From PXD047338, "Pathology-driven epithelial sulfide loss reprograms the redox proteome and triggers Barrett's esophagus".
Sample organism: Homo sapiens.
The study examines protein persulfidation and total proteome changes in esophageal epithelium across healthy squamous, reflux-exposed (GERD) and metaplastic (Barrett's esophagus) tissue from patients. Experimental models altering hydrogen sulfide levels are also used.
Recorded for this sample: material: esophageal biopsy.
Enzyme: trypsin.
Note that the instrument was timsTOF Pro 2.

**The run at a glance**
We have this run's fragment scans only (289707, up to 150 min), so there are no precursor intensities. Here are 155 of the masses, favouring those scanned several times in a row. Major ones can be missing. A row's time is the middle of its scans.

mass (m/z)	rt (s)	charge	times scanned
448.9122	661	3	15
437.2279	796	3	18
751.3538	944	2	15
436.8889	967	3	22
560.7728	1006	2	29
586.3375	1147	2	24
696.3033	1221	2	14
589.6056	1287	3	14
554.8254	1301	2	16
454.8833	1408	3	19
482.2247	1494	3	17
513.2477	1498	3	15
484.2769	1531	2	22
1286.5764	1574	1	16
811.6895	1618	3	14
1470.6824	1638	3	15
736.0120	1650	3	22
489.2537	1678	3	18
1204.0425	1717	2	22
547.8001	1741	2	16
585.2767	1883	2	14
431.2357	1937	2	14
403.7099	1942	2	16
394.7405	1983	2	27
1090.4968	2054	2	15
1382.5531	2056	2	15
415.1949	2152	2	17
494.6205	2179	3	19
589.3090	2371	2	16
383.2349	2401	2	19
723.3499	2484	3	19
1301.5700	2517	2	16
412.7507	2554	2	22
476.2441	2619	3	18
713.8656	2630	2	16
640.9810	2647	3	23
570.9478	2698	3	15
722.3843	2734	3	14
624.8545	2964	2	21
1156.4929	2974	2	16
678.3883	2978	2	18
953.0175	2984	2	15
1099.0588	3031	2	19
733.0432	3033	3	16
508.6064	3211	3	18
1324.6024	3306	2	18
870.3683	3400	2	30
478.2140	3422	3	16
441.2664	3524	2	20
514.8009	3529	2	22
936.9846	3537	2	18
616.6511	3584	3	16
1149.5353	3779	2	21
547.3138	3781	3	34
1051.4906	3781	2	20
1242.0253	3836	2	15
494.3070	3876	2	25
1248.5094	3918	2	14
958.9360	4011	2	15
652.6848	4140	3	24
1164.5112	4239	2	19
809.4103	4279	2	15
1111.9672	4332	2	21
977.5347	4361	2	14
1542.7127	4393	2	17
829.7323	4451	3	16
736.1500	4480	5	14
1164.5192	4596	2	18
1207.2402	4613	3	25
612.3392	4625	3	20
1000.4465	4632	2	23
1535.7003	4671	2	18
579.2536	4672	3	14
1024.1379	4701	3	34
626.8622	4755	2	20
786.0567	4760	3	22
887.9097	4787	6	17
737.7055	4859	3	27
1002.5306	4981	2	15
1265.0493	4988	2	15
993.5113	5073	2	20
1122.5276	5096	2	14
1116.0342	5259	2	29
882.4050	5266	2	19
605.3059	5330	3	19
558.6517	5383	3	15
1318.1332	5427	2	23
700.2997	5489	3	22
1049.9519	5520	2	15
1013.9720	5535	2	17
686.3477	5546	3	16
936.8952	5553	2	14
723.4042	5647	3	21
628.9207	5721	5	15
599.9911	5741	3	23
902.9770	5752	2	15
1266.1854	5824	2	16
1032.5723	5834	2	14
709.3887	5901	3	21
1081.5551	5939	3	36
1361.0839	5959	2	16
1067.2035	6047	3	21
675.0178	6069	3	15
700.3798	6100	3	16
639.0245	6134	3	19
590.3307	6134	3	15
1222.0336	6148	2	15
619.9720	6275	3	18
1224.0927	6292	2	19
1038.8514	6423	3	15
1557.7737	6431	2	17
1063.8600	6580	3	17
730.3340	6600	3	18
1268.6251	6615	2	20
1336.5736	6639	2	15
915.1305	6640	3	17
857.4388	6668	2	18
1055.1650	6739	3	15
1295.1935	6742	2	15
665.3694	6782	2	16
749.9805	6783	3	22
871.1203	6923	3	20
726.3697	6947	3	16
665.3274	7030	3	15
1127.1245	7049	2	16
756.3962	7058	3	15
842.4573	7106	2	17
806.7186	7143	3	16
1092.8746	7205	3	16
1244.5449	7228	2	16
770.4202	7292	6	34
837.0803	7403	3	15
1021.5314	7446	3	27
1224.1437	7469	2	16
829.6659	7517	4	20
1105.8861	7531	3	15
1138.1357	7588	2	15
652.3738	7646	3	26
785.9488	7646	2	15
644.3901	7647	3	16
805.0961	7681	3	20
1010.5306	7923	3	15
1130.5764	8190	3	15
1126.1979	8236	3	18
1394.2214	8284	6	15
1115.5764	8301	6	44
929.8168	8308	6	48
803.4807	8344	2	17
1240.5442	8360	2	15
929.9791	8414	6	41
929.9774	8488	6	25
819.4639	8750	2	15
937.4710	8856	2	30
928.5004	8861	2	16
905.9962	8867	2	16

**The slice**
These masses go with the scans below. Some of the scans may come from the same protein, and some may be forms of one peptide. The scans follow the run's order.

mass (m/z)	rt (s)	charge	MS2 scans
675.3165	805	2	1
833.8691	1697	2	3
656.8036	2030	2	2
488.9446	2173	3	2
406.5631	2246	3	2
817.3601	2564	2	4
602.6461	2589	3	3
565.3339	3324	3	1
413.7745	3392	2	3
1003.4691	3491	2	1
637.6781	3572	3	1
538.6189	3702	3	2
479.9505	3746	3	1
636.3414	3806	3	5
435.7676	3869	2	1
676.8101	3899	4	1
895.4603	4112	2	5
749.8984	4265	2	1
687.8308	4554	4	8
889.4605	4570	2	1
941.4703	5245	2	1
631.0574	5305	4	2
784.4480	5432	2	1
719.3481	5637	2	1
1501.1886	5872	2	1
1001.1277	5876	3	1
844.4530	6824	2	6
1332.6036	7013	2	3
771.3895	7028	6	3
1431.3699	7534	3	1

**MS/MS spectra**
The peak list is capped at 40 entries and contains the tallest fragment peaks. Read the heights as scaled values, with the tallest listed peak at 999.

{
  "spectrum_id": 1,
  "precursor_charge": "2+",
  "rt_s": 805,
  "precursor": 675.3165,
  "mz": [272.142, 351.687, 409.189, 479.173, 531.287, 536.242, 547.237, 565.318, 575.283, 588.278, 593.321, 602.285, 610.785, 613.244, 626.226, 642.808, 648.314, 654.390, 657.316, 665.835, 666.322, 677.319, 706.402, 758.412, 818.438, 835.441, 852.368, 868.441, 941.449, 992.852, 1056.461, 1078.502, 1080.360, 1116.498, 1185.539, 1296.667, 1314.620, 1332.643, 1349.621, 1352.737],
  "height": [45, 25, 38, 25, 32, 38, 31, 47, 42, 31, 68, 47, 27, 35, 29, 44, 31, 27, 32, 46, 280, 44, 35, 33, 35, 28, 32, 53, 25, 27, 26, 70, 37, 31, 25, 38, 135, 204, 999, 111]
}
Best match: RDHALLEEQSK + an aluminium ion in place of three protons (+23.958 Da) (site open)
ID confidence: 90%
What each peak is:
m/z 941.449: y8
m/z 1078.502: y9
m/z 409.189: b3
m/z 593.321: b5
m/z 706.402: b6
m/z 835.441: b7
m/z 1116.498: b9
m/z 626.226: y5-H2O
m/z 588.278: y10-H2O^2
m/z 1185.539: b10-H2O
m/z 565.318: a5
m/z 666.322: parent-H2O^2

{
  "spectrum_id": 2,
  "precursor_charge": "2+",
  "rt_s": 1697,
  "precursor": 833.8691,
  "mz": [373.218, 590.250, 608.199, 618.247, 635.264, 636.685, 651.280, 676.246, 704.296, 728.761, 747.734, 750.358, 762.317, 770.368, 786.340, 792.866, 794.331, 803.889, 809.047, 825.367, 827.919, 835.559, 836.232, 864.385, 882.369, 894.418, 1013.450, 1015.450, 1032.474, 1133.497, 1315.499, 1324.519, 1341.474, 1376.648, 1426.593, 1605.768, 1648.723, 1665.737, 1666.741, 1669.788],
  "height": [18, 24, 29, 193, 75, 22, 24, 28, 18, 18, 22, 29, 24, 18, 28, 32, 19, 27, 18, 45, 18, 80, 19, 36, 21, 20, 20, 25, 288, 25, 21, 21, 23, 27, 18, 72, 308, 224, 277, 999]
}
Best match: QLM[Dioxidation]ETPANEM[Oxidation]TPTR
ID confidence: 40%
Other possibilities: none of these [60%]
What each peak is:
m/z 373.218: y3
m/z 864.385: y7
m/z 1032.474: y9
m/z 635.264: b5
m/z 1015.450: y9-NH3
m/z 704.296: y12-H2O^2
m/z 618.247: b5-NH3
m/z 1666.741: parent

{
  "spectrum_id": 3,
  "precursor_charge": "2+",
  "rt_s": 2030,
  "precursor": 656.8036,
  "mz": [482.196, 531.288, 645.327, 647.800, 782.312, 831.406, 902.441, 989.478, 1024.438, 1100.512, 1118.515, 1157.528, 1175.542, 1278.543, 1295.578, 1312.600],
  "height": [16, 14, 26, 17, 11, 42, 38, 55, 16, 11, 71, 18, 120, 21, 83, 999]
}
Best match: HGESAWNLENR
ID confidence: 99%
What each peak is:
m/z 531.288: y4
m/z 645.327: y5
m/z 831.406: y6
m/z 902.441: y7
m/z 989.478: y8
m/z 1118.515: y9
m/z 1175.542: y10
m/z 482.196: b5
m/z 782.312: b7
m/z 1024.438: b9
m/z 1100.512: y9-H2O
m/z 1157.528: y10-H2O
m/z 647.800: parent-H2O^2
m/z 1312.600: parent

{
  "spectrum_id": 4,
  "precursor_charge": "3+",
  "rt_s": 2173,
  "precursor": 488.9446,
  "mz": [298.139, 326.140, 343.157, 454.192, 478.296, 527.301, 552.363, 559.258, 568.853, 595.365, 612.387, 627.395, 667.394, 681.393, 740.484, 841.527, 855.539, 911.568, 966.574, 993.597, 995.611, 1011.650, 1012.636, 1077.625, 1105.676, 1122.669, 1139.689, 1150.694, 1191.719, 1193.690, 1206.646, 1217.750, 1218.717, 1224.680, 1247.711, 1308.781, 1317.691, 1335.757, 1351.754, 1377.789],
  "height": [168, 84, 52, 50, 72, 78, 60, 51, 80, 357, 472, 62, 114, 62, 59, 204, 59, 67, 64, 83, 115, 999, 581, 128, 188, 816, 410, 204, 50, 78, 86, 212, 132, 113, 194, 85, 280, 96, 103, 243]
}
Best match: DN[Ammonia-loss]IQGITKPAIRR
ID confidence: 30%
Other possibilities: DNIQ[Ammonia-loss]GITKPAIRR [10%]; none of these [60%]
Too few site-determining ions to place the modification firmly.
What each peak is, assuming the first:
m/z 612.387: y5
m/z 740.484: y6
m/z 841.527: y7
m/z 1011.650: y9
m/z 1139.689: y10
m/z 326.140: b3
m/z 454.192: b4
m/z 595.365: y5-NH3
m/z 1122.669: y10-NH3
m/z 298.139: a3

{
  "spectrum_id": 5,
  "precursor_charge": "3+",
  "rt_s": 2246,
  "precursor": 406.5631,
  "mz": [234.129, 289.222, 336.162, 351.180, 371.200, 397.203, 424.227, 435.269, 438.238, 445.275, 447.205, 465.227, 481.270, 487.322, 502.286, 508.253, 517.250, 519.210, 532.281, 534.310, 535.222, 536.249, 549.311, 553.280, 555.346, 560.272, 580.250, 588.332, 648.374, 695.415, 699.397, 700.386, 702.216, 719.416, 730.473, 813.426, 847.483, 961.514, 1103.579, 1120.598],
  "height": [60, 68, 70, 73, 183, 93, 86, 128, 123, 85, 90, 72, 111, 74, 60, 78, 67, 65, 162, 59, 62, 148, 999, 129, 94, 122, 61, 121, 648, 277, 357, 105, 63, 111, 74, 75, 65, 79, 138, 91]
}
Best match: QKNQAVNFLR
ID confidence: 99%
What each peak is:
m/z 435.269: y3
m/z 549.311: y4
m/z 648.374: y5
m/z 719.416: y6
m/z 847.483: y7
m/z 961.514: y8
m/z 481.270: y8^2
m/z 371.200: b3
m/z 532.281: y4-NH3
m/z 553.280: b5-NH3

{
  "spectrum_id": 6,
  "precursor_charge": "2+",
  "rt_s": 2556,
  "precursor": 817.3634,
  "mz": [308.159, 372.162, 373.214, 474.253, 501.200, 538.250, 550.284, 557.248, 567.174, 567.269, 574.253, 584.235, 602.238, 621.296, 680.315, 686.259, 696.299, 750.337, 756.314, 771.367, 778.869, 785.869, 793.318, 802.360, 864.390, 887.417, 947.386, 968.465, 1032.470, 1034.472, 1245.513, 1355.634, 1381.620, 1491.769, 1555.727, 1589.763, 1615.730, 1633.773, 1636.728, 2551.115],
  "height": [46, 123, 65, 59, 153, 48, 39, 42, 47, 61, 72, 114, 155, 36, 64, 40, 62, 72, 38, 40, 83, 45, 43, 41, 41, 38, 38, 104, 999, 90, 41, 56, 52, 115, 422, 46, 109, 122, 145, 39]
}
Best match: [Gln->pyro-Glu]-QLM[Oxidation]ETPANEM[Oxidation]TPTR
ID confidence: 99%
What each peak is:
m/z 373.214: y3
m/z 621.296: y5
m/z 750.337: y6
m/z 864.390: y7
m/z 1032.470: y9
m/z 567.269: y10^2
m/z 372.162: b3
m/z 501.200: b4
m/z 602.238: b5
m/z 1245.513: y11-NH3
m/z 696.299: y12-H2O^2
m/z 308.159: b3-CH4SO
m/z 538.250: b5-CH4SO
m/z 584.235: b5-H2O
m/z 574.253: a5

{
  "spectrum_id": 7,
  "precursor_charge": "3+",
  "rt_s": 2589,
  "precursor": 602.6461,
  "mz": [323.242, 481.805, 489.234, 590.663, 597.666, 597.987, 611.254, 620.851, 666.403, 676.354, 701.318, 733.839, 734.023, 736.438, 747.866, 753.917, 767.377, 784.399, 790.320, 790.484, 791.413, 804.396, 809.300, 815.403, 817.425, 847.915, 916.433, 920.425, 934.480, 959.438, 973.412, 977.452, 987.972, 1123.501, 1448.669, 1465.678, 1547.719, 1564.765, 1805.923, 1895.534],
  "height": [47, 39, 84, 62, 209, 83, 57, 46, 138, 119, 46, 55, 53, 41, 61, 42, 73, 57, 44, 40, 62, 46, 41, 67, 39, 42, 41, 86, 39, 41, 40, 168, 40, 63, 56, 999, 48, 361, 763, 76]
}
Best match: KLVPLDYGEDDKNATK
ID confidence: 90%
What each peak is:
m/z 676.354: y6
m/z 920.425: y8
m/z 977.452: y9
m/z 489.234: y9^2
m/z 1465.678: y13
m/z 1564.765: y14
m/z 959.438: y9-H2O
m/z 1123.501: y10-NH3
m/z 1448.669: y13-NH3
m/z 1547.719: y14-NH3
m/z 323.242: b3-H2O
m/z 1805.923: parent

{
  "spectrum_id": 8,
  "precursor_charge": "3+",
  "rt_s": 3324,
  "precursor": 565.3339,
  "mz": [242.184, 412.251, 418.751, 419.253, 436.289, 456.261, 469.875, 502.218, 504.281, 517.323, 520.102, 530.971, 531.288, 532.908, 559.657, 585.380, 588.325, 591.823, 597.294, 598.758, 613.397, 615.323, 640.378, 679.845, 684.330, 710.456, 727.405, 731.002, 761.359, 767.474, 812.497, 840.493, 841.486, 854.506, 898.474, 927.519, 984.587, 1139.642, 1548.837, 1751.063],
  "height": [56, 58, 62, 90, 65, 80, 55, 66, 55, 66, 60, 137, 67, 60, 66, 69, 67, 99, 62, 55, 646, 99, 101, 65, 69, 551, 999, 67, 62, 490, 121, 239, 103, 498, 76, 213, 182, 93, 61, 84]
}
Best match: LRETLNISGPPLKAGK
ID confidence: 90%
What each peak is:
m/z 613.397: y6
m/z 710.456: y7
m/z 767.474: y8
m/z 854.506: y9
m/z 727.405: b6
m/z 840.493: b7
m/z 927.519: b8
m/z 418.751: y9-H2O^2
m/z 812.497: a7
m/z 559.657: parent-NH3^3
m/z 242.184: LK internal
m/z 436.289: PPLK internal

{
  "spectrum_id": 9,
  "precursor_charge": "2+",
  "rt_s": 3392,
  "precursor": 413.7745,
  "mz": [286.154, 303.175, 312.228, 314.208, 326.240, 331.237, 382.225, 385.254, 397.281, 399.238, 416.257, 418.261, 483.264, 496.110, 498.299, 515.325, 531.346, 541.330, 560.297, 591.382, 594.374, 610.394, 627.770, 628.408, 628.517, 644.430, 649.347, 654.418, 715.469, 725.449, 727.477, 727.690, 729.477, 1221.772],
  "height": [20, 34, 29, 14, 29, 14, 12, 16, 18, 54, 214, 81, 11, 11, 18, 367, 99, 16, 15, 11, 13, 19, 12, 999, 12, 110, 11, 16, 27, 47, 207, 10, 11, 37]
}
Best match: VVLVLAGR
ID confidence: 95%
What each peak is:
m/z 303.175: y3
m/z 416.257: y4
m/z 515.325: y5
m/z 628.408: y6
m/z 727.477: y7
m/z 312.228: b3
m/z 498.299: y5-NH3
m/z 326.240: LVL internal

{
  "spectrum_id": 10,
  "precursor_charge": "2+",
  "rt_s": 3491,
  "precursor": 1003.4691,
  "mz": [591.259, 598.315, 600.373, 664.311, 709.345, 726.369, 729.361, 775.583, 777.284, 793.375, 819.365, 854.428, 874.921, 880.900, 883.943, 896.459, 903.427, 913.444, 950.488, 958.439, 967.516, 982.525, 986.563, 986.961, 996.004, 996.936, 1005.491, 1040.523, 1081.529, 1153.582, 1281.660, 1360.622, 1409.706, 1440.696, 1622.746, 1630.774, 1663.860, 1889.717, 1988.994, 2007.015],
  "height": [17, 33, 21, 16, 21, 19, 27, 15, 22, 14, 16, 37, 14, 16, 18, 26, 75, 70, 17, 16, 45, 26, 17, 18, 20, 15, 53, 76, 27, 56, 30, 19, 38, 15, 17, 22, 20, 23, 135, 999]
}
Best match: EFQDAGEQVVSSPADVAEK
ID confidence: 60%
Other possibilities: none of these [40%]
What each peak is:
m/z 903.427: y9

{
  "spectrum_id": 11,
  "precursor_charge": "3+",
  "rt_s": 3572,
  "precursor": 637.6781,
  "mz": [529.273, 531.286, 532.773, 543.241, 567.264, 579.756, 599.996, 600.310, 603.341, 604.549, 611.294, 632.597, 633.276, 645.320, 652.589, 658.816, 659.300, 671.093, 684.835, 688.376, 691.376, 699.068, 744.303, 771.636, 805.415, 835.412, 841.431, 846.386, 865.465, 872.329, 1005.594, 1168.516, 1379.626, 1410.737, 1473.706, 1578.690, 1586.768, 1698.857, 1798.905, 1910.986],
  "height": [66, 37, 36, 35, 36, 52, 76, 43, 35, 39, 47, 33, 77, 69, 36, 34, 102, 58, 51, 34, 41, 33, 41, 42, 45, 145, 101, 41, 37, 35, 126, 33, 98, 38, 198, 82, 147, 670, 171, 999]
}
Best match: LVLIRHGESAW[Trp->Kynurenin]NLENR
ID confidence: 40%
Other possibilities: none of these [60%]
What each peak is:
m/z 531.286: y4
m/z 645.320: y5
m/z 835.412: y6
m/z 1698.857: y14
m/z 1005.594: b9
m/z 841.431: y14-NH3^2

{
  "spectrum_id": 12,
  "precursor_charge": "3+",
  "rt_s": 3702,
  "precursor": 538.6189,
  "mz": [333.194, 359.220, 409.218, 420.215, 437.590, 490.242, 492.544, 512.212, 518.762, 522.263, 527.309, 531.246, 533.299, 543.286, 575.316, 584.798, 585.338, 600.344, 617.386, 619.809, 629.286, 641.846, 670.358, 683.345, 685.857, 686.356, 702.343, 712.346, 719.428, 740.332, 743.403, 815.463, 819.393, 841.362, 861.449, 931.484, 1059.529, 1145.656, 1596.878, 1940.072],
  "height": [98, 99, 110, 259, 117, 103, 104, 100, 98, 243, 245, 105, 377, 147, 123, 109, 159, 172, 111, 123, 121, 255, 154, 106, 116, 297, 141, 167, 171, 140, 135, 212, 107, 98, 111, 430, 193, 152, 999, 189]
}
Best match: KNVNVQNFHISWK
ID confidence: 99%
What each peak is:
m/z 333.194: y2
m/z 420.215: y3
m/z 533.299: y4
m/z 670.358: y5
m/z 409.218: y6^2
m/z 931.484: y7
m/z 1059.529: y8
m/z 686.356: y11^2

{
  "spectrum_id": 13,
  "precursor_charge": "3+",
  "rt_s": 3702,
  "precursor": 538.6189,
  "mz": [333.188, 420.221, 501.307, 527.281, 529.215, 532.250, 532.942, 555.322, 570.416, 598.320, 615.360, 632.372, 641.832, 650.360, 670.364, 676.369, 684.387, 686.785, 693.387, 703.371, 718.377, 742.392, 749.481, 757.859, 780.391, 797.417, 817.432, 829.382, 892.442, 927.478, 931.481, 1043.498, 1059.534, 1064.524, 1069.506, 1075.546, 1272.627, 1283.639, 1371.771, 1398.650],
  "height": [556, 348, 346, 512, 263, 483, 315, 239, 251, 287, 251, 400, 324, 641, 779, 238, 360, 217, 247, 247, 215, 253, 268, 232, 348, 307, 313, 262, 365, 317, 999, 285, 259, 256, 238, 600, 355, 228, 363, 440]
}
Same precursor as scan 12 and at about the same time. Recurring here: that scan's y2, y3, y5, y7 and y8.
Best match: KNVNVQNFHISWK
ID confidence: 99%
What each peak is:
m/z 333.188: y2
m/z 420.221: y3
m/z 670.364: y5
m/z 817.432: y6
m/z 931.481: y7
m/z 1059.534: y8
m/z 1272.627: y10
m/z 555.322: b5
m/z 797.417: b7
m/z 780.391: b7-NH3
m/z 927.478: b8-NH3
m/z 1064.524: b9-NH3
m/z 532.942: parent-NH3^3

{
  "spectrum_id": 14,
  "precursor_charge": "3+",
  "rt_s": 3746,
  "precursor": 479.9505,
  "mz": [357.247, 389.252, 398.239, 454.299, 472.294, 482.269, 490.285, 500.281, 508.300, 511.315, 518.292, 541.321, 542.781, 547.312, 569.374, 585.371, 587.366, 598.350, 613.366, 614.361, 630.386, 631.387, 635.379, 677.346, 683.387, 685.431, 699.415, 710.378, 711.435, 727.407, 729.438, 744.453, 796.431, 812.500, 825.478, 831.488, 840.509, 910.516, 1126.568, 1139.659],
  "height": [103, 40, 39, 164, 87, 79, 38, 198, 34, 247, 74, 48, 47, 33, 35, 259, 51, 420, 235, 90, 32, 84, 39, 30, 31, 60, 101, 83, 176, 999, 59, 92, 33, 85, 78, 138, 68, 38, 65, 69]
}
Compared with scan 8, the neutral mass is about 256.15 Da lighter. Shared peaks include that scan's b6. Moved by the same mass: scan 8's y6 to 357.247 (y3 here), y7 to 454.299 (y4 here), y8 to 511.315 (y5 here), y9 to 598.350 (y6 here).
Best match: LRETLNISGPPLK
ID confidence: 99%
What each peak is:
m/z 357.247: y3
m/z 454.299: y4
m/z 511.315: y5
m/z 598.350: y6
m/z 711.435: y7
m/z 825.478: y8
m/z 500.281: b4
m/z 613.366: b5
m/z 727.407: b6
m/z 482.269: b4-H2O
m/z 710.378: b6-NH3
m/z 585.371: a5
m/z 699.415: a6

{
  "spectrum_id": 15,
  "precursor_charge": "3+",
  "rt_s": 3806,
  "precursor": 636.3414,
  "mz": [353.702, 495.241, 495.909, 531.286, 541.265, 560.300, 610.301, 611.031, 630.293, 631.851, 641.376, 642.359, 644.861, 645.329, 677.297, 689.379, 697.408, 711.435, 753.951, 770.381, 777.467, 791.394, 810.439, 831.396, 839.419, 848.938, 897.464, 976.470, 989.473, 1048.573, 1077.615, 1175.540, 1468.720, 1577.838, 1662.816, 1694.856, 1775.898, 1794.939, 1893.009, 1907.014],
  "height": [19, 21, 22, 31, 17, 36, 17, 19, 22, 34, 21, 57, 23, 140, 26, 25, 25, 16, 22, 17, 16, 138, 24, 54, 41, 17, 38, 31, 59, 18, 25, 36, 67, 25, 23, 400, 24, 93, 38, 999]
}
Compared with scan 3, this peptide measures about 594.41 Da heavier. Shared peaks include scan 3's y4, y5, y8 and y10.
Best match: LVLIRHGESAWNLENR
ID confidence: 99%
What each peak is:
m/z 531.286: y4
m/z 645.329: y5
m/z 989.473: y8
m/z 495.241: y8^2
m/z 1175.540: y10
m/z 791.394: y13^2
m/z 1694.856: y14
m/z 897.464: y15^2
m/z 631.851: b11^2
m/z 839.419: y14-NH3^2
m/z 1907.014: parent

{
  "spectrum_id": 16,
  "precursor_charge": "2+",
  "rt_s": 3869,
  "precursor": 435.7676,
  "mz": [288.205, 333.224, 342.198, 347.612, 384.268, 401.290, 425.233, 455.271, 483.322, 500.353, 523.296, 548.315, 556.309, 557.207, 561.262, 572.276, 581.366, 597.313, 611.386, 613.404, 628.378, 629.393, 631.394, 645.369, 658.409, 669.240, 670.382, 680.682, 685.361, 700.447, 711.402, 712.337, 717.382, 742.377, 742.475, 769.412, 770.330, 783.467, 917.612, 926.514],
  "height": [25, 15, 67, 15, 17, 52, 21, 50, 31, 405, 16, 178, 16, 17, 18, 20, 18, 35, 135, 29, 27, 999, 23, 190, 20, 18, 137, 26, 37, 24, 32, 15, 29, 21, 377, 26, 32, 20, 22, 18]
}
Best match: GAIEVLIR
ID confidence: 85%
Other possibilities: none of these [15%]
What each peak is:
m/z 288.205: y2
m/z 401.290: y3
m/z 500.353: y4
m/z 629.393: y5
m/z 742.475: y6
m/z 384.268: y3-NH3
m/z 483.322: y4-NH3
m/z 611.386: y5-H2O
m/z 342.198: IEV internal

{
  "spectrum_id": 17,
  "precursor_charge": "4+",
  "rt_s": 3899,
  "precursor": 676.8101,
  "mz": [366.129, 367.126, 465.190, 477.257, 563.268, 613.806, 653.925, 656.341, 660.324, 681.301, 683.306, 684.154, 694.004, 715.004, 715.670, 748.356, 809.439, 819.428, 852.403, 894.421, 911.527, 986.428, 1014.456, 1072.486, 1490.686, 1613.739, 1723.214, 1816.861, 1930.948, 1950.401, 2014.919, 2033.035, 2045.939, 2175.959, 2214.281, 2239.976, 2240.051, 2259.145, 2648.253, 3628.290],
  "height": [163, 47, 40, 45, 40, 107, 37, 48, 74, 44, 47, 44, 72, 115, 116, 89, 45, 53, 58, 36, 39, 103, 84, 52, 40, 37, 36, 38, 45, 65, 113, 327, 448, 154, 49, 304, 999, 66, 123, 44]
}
Best match: SYDVPPPPM[Oxidation]EPDHPFYSNISKDR
ID confidence: 90%
What each peak is:
m/z 819.428: y7
m/z 613.806: y10^2
m/z 2045.939: y17
m/z 715.004: y18^3
m/z 2240.051: y19
m/z 366.129: b3
m/z 465.190: b4
m/z 1014.456: y17-H2O^2

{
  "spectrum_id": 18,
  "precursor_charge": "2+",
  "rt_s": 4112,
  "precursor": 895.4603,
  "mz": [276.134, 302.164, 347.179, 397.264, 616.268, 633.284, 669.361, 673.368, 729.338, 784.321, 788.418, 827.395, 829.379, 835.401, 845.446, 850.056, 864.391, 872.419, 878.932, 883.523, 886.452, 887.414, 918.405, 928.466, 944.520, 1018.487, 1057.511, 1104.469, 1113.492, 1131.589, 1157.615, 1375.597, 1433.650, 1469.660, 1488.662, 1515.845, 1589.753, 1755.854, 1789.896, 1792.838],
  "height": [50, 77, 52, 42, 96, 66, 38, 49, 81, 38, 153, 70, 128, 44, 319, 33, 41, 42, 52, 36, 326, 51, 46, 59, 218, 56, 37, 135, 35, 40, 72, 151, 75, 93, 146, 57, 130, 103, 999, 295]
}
Best match: QFASQANVVGPW[Oxidation]IQTK
ID confidence: 25%
Other possibilities: QFASQANVVGP[Oxidation]WIQTK [10%]; none of these [65%]
Too few site-determining ions to place the modification firmly.
What each peak is, assuming the first:
m/z 788.418: y6
m/z 845.446: y7
m/z 944.520: y8
m/z 1157.615: y10
m/z 276.134: b2
m/z 633.284: b6
m/z 673.368: y5-H2O
m/z 616.268: b6-NH3
m/z 729.338: b7-H2O
m/z 829.379: b8-NH3
m/z 928.466: b9-NH3
m/z 886.452: parent-H2O^2

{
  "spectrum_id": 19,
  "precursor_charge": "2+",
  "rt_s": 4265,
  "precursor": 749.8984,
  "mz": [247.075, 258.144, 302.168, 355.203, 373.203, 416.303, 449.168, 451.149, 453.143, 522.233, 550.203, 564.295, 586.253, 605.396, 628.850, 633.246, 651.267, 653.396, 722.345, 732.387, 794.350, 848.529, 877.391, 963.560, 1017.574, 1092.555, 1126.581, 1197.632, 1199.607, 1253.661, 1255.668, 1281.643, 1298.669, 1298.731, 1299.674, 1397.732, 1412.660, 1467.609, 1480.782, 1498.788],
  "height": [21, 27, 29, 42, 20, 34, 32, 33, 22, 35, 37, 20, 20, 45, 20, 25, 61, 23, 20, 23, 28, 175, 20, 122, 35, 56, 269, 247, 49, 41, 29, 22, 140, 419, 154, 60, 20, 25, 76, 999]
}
Best match: TVTAM[Dioxidation]DVVYALKR
ID confidence: 90%
What each peak is:
m/z 416.303: y3
m/z 848.529: y7
m/z 963.560: y8
m/z 1126.581: y9
m/z 1197.632: y10
m/z 1298.669: y11
m/z 1397.732: y12
m/z 302.168: b3
m/z 373.203: b4
m/z 651.267: b6
m/z 1281.643: y11-NH3
m/z 355.203: b4-H2O
m/z 633.246: b6-H2O
m/z 1498.788: parent
m/z 449.168: AM[Dioxidation]DV internal
m/z 451.149: TAM[Dioxidation]D internal
m/z 1299.674: y11 13C

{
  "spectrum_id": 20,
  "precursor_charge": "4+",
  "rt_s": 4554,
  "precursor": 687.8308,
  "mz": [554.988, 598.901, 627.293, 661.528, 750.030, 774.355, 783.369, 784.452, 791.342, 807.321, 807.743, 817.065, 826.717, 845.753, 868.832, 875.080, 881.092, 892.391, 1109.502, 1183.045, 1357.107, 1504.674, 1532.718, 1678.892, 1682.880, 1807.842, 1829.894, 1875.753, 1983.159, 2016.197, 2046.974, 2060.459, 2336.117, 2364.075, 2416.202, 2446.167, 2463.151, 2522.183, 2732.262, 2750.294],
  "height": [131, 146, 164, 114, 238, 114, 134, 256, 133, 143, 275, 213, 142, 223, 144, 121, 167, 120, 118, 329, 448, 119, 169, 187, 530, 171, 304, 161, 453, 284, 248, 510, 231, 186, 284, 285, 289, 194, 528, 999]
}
Best match: no reliable match

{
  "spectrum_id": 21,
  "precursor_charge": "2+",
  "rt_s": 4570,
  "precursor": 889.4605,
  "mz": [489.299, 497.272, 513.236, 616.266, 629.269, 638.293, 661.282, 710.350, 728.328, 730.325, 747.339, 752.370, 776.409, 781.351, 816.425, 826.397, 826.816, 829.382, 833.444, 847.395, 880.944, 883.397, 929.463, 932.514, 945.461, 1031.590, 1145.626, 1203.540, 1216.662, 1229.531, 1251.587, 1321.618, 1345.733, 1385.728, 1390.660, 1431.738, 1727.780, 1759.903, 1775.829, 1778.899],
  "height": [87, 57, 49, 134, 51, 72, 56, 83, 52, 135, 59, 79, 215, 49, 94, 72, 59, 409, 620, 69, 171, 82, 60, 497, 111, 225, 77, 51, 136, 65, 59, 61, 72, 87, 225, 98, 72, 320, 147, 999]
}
Best match: QFASQANVVGPW[Trp->Kynurenin]IQTK
ID confidence: 40%
Other possibilities: none of these [60%]
What each peak is:
m/z 489.299: y4
m/z 833.444: y7
m/z 932.514: y8
m/z 1031.590: y9
m/z 1145.626: y10
m/z 1216.662: y11
m/z 1431.738: y13
m/z 747.339: b7
m/z 945.461: b9
m/z 816.425: y7-NH3
m/z 616.266: b6-NH3
m/z 829.382: b8-NH3
m/z 880.944: parent-NH3^2

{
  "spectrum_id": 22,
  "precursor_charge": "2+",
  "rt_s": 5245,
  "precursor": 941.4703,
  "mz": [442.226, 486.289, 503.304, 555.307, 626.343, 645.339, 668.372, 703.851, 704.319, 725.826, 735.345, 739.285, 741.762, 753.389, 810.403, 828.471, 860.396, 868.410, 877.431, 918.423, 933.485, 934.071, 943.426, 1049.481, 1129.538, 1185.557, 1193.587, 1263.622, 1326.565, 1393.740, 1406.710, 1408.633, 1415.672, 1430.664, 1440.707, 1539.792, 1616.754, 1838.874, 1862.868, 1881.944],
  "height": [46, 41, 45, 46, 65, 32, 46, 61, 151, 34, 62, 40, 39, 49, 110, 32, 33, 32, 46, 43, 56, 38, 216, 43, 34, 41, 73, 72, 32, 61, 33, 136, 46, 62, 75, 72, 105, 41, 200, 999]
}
Best match: EGGVVIAADM[Oxidation]LGSYGSLAR
ID confidence: 90%
What each peak is:
m/z 753.389: y7
m/z 810.403: y8
m/z 1185.557: y11
m/z 1440.707: y14
m/z 1539.792: y15
m/z 442.226: b5
m/z 555.307: b6
m/z 626.343: b7
m/z 1129.538: b12
m/z 1263.622: y13-CH4SO

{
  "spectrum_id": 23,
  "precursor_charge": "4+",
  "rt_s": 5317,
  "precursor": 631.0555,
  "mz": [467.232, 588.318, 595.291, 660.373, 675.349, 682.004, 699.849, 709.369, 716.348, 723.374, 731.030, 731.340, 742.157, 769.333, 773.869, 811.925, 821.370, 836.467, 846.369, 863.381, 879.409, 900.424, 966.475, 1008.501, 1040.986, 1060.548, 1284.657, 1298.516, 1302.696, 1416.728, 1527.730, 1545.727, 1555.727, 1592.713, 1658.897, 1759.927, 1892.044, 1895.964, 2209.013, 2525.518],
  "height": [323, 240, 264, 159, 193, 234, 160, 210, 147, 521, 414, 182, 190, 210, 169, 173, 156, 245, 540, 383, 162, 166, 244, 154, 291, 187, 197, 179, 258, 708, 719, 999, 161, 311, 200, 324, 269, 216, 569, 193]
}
Best match: ISIEM[Oxidation]N[Deamidated]GTLEDQLSHLKQYER
ID confidence: 70%
Other possibilities: ISIEM[Oxidation]NGTLEDQ[Deamidated]LSHLKQYER [20%]
Too few site-determining ions to place the modification firmly.
What each peak is, assuming the first:
m/z 467.232: y3
m/z 595.291: y4
m/z 723.374: y5
m/z 836.467: y6
m/z 1060.548: y8
m/z 1416.728: y11
m/z 1759.927: y14
m/z 966.475: y16^2
m/z 863.381: b8
m/z 1284.657: y10-NH3
m/z 699.849: y11-H2O^2
m/z 1527.730: y12-H2O
m/z 846.369: b8-NH3

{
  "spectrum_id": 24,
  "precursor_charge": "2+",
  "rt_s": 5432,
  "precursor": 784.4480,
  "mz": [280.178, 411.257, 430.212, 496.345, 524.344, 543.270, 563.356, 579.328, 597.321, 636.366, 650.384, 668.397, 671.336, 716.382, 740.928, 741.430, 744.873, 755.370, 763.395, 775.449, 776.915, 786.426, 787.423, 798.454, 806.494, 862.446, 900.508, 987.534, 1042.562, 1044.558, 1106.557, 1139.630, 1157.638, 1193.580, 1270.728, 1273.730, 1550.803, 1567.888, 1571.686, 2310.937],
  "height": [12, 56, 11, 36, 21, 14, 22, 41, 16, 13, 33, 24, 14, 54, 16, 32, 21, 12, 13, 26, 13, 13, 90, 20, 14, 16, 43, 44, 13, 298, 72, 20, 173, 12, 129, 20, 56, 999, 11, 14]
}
Best match: SPILLGSLAHQIYR
ID confidence: 99%
What each peak is:
m/z 579.328: y4
m/z 716.382: y5
m/z 787.423: y6
m/z 900.508: y7
m/z 987.534: y8
m/z 1044.558: y9
m/z 1157.638: y10
m/z 1270.728: y11
m/z 740.928: y13^2
m/z 411.257: b4
m/z 524.344: b5
m/z 668.397: b7
m/z 1139.630: y10-H2O
m/z 563.356: b6-H2O
m/z 650.384: b7-H2O
m/z 496.345: a5
m/z 775.449: parent-H2O^2
m/z 1567.888: parent

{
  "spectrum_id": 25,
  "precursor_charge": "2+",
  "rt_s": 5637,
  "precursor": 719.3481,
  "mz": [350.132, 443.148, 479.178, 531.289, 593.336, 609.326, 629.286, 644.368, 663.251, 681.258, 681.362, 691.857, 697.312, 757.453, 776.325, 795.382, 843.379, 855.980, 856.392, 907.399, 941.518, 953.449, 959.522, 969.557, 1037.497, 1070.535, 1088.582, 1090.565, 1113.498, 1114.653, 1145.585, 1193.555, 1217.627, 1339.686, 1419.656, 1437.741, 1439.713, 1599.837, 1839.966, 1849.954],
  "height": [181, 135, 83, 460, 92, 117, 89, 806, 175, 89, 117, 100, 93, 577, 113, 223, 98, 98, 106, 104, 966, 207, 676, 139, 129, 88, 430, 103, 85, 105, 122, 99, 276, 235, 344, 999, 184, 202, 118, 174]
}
Best match: GYEEW[Oxidation]LLNEIR
ID confidence: 90%
What each peak is:
m/z 531.289: y4
m/z 644.368: y5
m/z 757.453: y6
m/z 959.522: y7
m/z 1088.582: y8
m/z 1217.627: y9
m/z 350.132: b3
m/z 479.178: b4
m/z 681.258: b5
m/z 941.518: y7-H2O
m/z 663.251: b5-H2O
m/z 776.325: b6-H2O

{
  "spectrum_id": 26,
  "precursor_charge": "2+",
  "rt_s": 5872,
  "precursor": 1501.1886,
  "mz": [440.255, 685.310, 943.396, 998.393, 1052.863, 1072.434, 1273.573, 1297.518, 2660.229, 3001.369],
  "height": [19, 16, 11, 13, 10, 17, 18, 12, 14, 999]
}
Best match: DQGEVGVEEEPFALGAEASNFQQEPAPR
ID confidence: 60%
Other possibilities: none of these [40%]
What each peak is:
m/z 440.255: y4
m/z 685.310: b7
m/z 943.396: b9
m/z 1072.434: b10
m/z 3001.369: parent

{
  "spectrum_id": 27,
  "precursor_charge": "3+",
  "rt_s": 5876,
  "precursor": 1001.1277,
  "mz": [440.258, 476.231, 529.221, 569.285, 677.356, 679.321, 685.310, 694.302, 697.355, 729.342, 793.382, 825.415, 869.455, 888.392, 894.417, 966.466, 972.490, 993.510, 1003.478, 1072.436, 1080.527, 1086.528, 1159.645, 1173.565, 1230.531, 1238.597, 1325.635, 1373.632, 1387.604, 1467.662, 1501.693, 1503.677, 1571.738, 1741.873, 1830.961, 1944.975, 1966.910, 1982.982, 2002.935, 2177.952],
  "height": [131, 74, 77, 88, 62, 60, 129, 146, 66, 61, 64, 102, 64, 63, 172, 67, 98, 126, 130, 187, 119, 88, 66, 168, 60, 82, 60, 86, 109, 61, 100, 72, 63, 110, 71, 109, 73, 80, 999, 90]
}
Best match: DQGEVGVEEEPFALGAEASNFQQEPAPR
ID confidence: 90%
What each peak is:
m/z 440.258: y4
m/z 697.355: y6
m/z 825.415: y7
m/z 972.490: y8
m/z 1086.528: y9
m/z 1173.565: y10
m/z 1373.632: y12
m/z 1501.693: y14
m/z 529.221: b5
m/z 685.310: b7
m/z 1072.436: b10
m/z 1387.604: b13

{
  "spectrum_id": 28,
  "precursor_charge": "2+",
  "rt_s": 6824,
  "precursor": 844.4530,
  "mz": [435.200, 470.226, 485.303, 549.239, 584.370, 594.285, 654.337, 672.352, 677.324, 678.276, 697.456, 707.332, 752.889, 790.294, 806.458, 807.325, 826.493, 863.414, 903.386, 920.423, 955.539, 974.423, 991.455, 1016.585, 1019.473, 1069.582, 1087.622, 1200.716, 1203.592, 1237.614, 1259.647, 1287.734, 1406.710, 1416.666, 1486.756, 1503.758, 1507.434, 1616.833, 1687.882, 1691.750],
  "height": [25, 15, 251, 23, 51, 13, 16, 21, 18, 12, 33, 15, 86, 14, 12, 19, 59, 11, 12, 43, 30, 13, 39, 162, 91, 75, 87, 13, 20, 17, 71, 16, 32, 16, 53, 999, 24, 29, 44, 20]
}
Best match: ALPFW[Trp->Kynurenin]NEEIVPQIK
ID confidence: 90%
What each peak is:
m/z 485.303: y4
m/z 584.370: y5
m/z 697.456: y6
m/z 826.493: y7
m/z 955.539: y8
m/z 1069.582: y9
m/z 1259.647: y10
m/z 1406.710: y11
m/z 1503.758: y12
m/z 1616.833: y13
m/z 991.455: b8
m/z 1203.592: b10
m/z 1486.756: y12-NH3
m/z 974.423: b8-NH3
m/z 1687.882: parent
m/z 435.200: PFW[Trp->Kynurenin] internal
m/z 549.239: PFW[Trp->Kynurenin]N internal
m/z 678.276: PFW[Trp->Kynurenin]NE internal
m/z 807.325: PFW[Trp->Kynurenin]NEE internal

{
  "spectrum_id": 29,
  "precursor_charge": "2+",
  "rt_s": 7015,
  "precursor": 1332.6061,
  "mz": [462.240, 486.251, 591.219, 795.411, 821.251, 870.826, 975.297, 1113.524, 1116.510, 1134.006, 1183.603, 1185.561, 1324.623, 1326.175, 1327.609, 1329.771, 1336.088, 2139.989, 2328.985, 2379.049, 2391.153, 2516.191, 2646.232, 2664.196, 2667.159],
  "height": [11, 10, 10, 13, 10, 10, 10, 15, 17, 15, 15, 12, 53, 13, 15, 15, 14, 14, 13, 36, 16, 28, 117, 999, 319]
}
Best match: GVEIEGPLSTETNW[Oxidation]DIAHM[Oxidation]ISGFE
ID confidence: 25%
Other possibilities: none of these [75%]
What each peak is:
m/z 2379.049: y21
m/z 795.411: b8
m/z 1113.524: b20^2
m/z 1185.561: b22^2

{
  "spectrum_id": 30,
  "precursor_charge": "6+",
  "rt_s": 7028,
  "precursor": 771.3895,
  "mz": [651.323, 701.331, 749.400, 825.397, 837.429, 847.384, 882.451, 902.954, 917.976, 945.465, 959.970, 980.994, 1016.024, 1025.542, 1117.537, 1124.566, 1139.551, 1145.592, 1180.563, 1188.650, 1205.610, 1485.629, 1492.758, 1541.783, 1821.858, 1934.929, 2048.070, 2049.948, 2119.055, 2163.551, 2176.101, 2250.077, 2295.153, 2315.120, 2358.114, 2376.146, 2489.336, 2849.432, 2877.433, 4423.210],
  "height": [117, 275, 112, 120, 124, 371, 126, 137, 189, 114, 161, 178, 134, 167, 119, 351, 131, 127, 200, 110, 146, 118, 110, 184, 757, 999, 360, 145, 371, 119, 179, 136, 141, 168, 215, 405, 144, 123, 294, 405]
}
Best match: SIVDYKPNLDLLEQQHQLIQEALIFDNKHTNYTM[Oxidation]EHIR
ID confidence: 60%
Other possibilities: none of these [40%]
What each peak is:
m/z 701.331: y5
m/z 1180.563: y9
m/z 1821.858: y14
m/z 1934.929: y15
m/z 2119.055: y17
m/z 1124.566: y18^2
m/z 2376.146: y19
m/z 4423.210: y36
m/z 1145.592: b10
m/z 1188.650: b20^2
m/z 2358.114: y19-H2O
m/z 2849.432: y23-H2O
m/z 1541.783: parent^3

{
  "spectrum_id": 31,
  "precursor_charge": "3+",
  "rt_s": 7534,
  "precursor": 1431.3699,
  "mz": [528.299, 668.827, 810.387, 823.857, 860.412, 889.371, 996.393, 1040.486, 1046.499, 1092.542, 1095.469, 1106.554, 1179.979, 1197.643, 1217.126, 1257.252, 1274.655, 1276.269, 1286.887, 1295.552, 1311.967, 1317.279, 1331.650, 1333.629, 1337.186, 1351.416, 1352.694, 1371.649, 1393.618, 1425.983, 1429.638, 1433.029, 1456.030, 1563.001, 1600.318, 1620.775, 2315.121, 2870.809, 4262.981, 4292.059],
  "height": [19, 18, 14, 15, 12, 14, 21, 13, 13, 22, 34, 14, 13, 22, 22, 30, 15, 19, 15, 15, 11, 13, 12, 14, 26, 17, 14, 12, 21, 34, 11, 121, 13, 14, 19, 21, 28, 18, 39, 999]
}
Best match: EATLIPSSRPPASDFM[Oxidation]SSSLLIDIQPNTLVVSADQEM[Oxidation]SGR
ID confidence: 60%
Other possibilities: none of these [40%]
What each peak is:
m/z 996.393: y9
m/z 1095.469: y10
m/z 810.387: y15^2
m/z 1620.775: y30^2
m/z 528.299: b5
m/z 1337.186: b25^2
m/z 1092.542: y20-H2O^2

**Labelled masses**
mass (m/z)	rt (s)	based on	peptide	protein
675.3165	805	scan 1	RDHALLEEQSK, carrying an aluminium ion in place of three protons (+23.958 Da) at an undetermined site	ACTN4
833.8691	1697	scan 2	QLM[Dioxidation]ETPANEM[Oxidation]TPTR (only a guess)	LAP3, if the peptide is right
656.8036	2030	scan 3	HGESAWNLENR	PGAM1
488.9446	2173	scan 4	DN[Ammonia-loss]IQGITKPAIRR (only a guess)	H4C1, if the peptide is right
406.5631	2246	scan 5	QKNQAVNFLR	CHMP1B
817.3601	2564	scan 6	[Gln->pyro-Glu]-QLM[Oxidation]ETPANEM[Oxidation]TPTR	LAP3
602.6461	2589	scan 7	KLVPLDYGEDDKNATK	RBM25
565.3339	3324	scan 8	LRETLNISGPPLKAGK	LAP3
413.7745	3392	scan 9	VVLVLAGR	RPL27
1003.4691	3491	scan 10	EFQDAGEQVVSSPADVAEK (uncertain)	HIBADH, if the peptide is right
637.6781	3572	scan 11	LVLIRHGESAW[Trp->Kynurenin]NLENR (only a guess)	PGAM1, if the peptide is right
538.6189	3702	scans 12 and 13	KNVNVQNFHISWK	ACTN4
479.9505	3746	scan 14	LRETLNISGPPLK	LAP3
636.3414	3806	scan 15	LVLIRHGESAWNLENR	PGAM1
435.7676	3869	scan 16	GAIEVLIR	RBM25
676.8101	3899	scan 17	SYDVPPPPM[Oxidation]EPDHPFYSNISKDR	PGAM1 (or a close relative)
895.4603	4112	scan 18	QFASQANVVGPW[Oxidation]IQTK (only a guess)	ACTN4, if the peptide is right
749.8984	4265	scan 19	TVTAM[Dioxidation]DVVYALKR	H4C1
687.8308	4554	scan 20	unknown	-
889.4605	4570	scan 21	QFASQANVVGPW[Trp->Kynurenin]IQTK (only a guess)	ACTN4, if the peptide is right
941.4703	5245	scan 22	EGGVVIAADM[Oxidation]LGSYGSLAR	PSMB4
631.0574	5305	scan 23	ISIEM[Oxidation]N[Deamidated]GTLEDQLSHLKQYER (site uncertain)	ACTN4
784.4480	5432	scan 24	SPILLGSLAHQIYR	HIBADH
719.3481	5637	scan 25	GYEEW[Oxidation]LLNEIR	ACTN4 (or a close relative)
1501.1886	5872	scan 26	DQGEVGVEEEPFALGAEASNFQQEPAPR (uncertain)	SYNPO, if the peptide is right
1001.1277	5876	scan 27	DQGEVGVEEEPFALGAEASNFQQEPAPR	SYNPO
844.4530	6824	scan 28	ALPFW[Trp->Kynurenin]NEEIVPQIK	PGAM1 (or a close relative)
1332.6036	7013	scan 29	GVEIEGPLSTETNW[Oxidation]DIAHM[Oxidation]ISGFE (only a guess)	PSMB4, if the peptide is right
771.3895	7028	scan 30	SIVDYKPNLDLLEQQHQLIQEALIFDNKHTNYTM[Oxidation]EHIR (uncertain)	ACTN4, if the peptide is right
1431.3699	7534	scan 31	EATLIPSSRPPASDFM[Oxidation]SSSLLIDIQPNTLVVSADQEM[Oxidation]SGR (uncertain)	SYNPO, if the peptide is right

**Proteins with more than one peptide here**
- Scans 1, 12, 13, 23 and 25: 4 peptides of Alpha-actinin-4 (ACTN4, O43707). These scans cover residues 181-193, 396-406, 633-643 and 675-695 of its 911 residues. 1 of the peptides could also come from a close relative. Scans 18, 21 and 30 may belong here too.
- Scans 3, 15, 17 and 28: 4 peptides of Phosphoglycerate mutase 1 (PGAM1, P18669). These scans cover residues 6-21, 118-140 and 163-176 of its 254 residues. 2 of the peptides could also come from a close relative. Scan 11 may belong here too.
- Scans 6, 8 and 14: 3 peptides of Cytosol aminopeptidase (LAP3, P28838). These scans cover residues 67-82 and 201-214 of its 519 residues. Scan 2 may belong here too.
- Scans 7 and 16: 2 peptides of RNA-binding protein 25 (RBM25, P49756). These scans cover residues 209-216 and 711-726 of its 843 residues.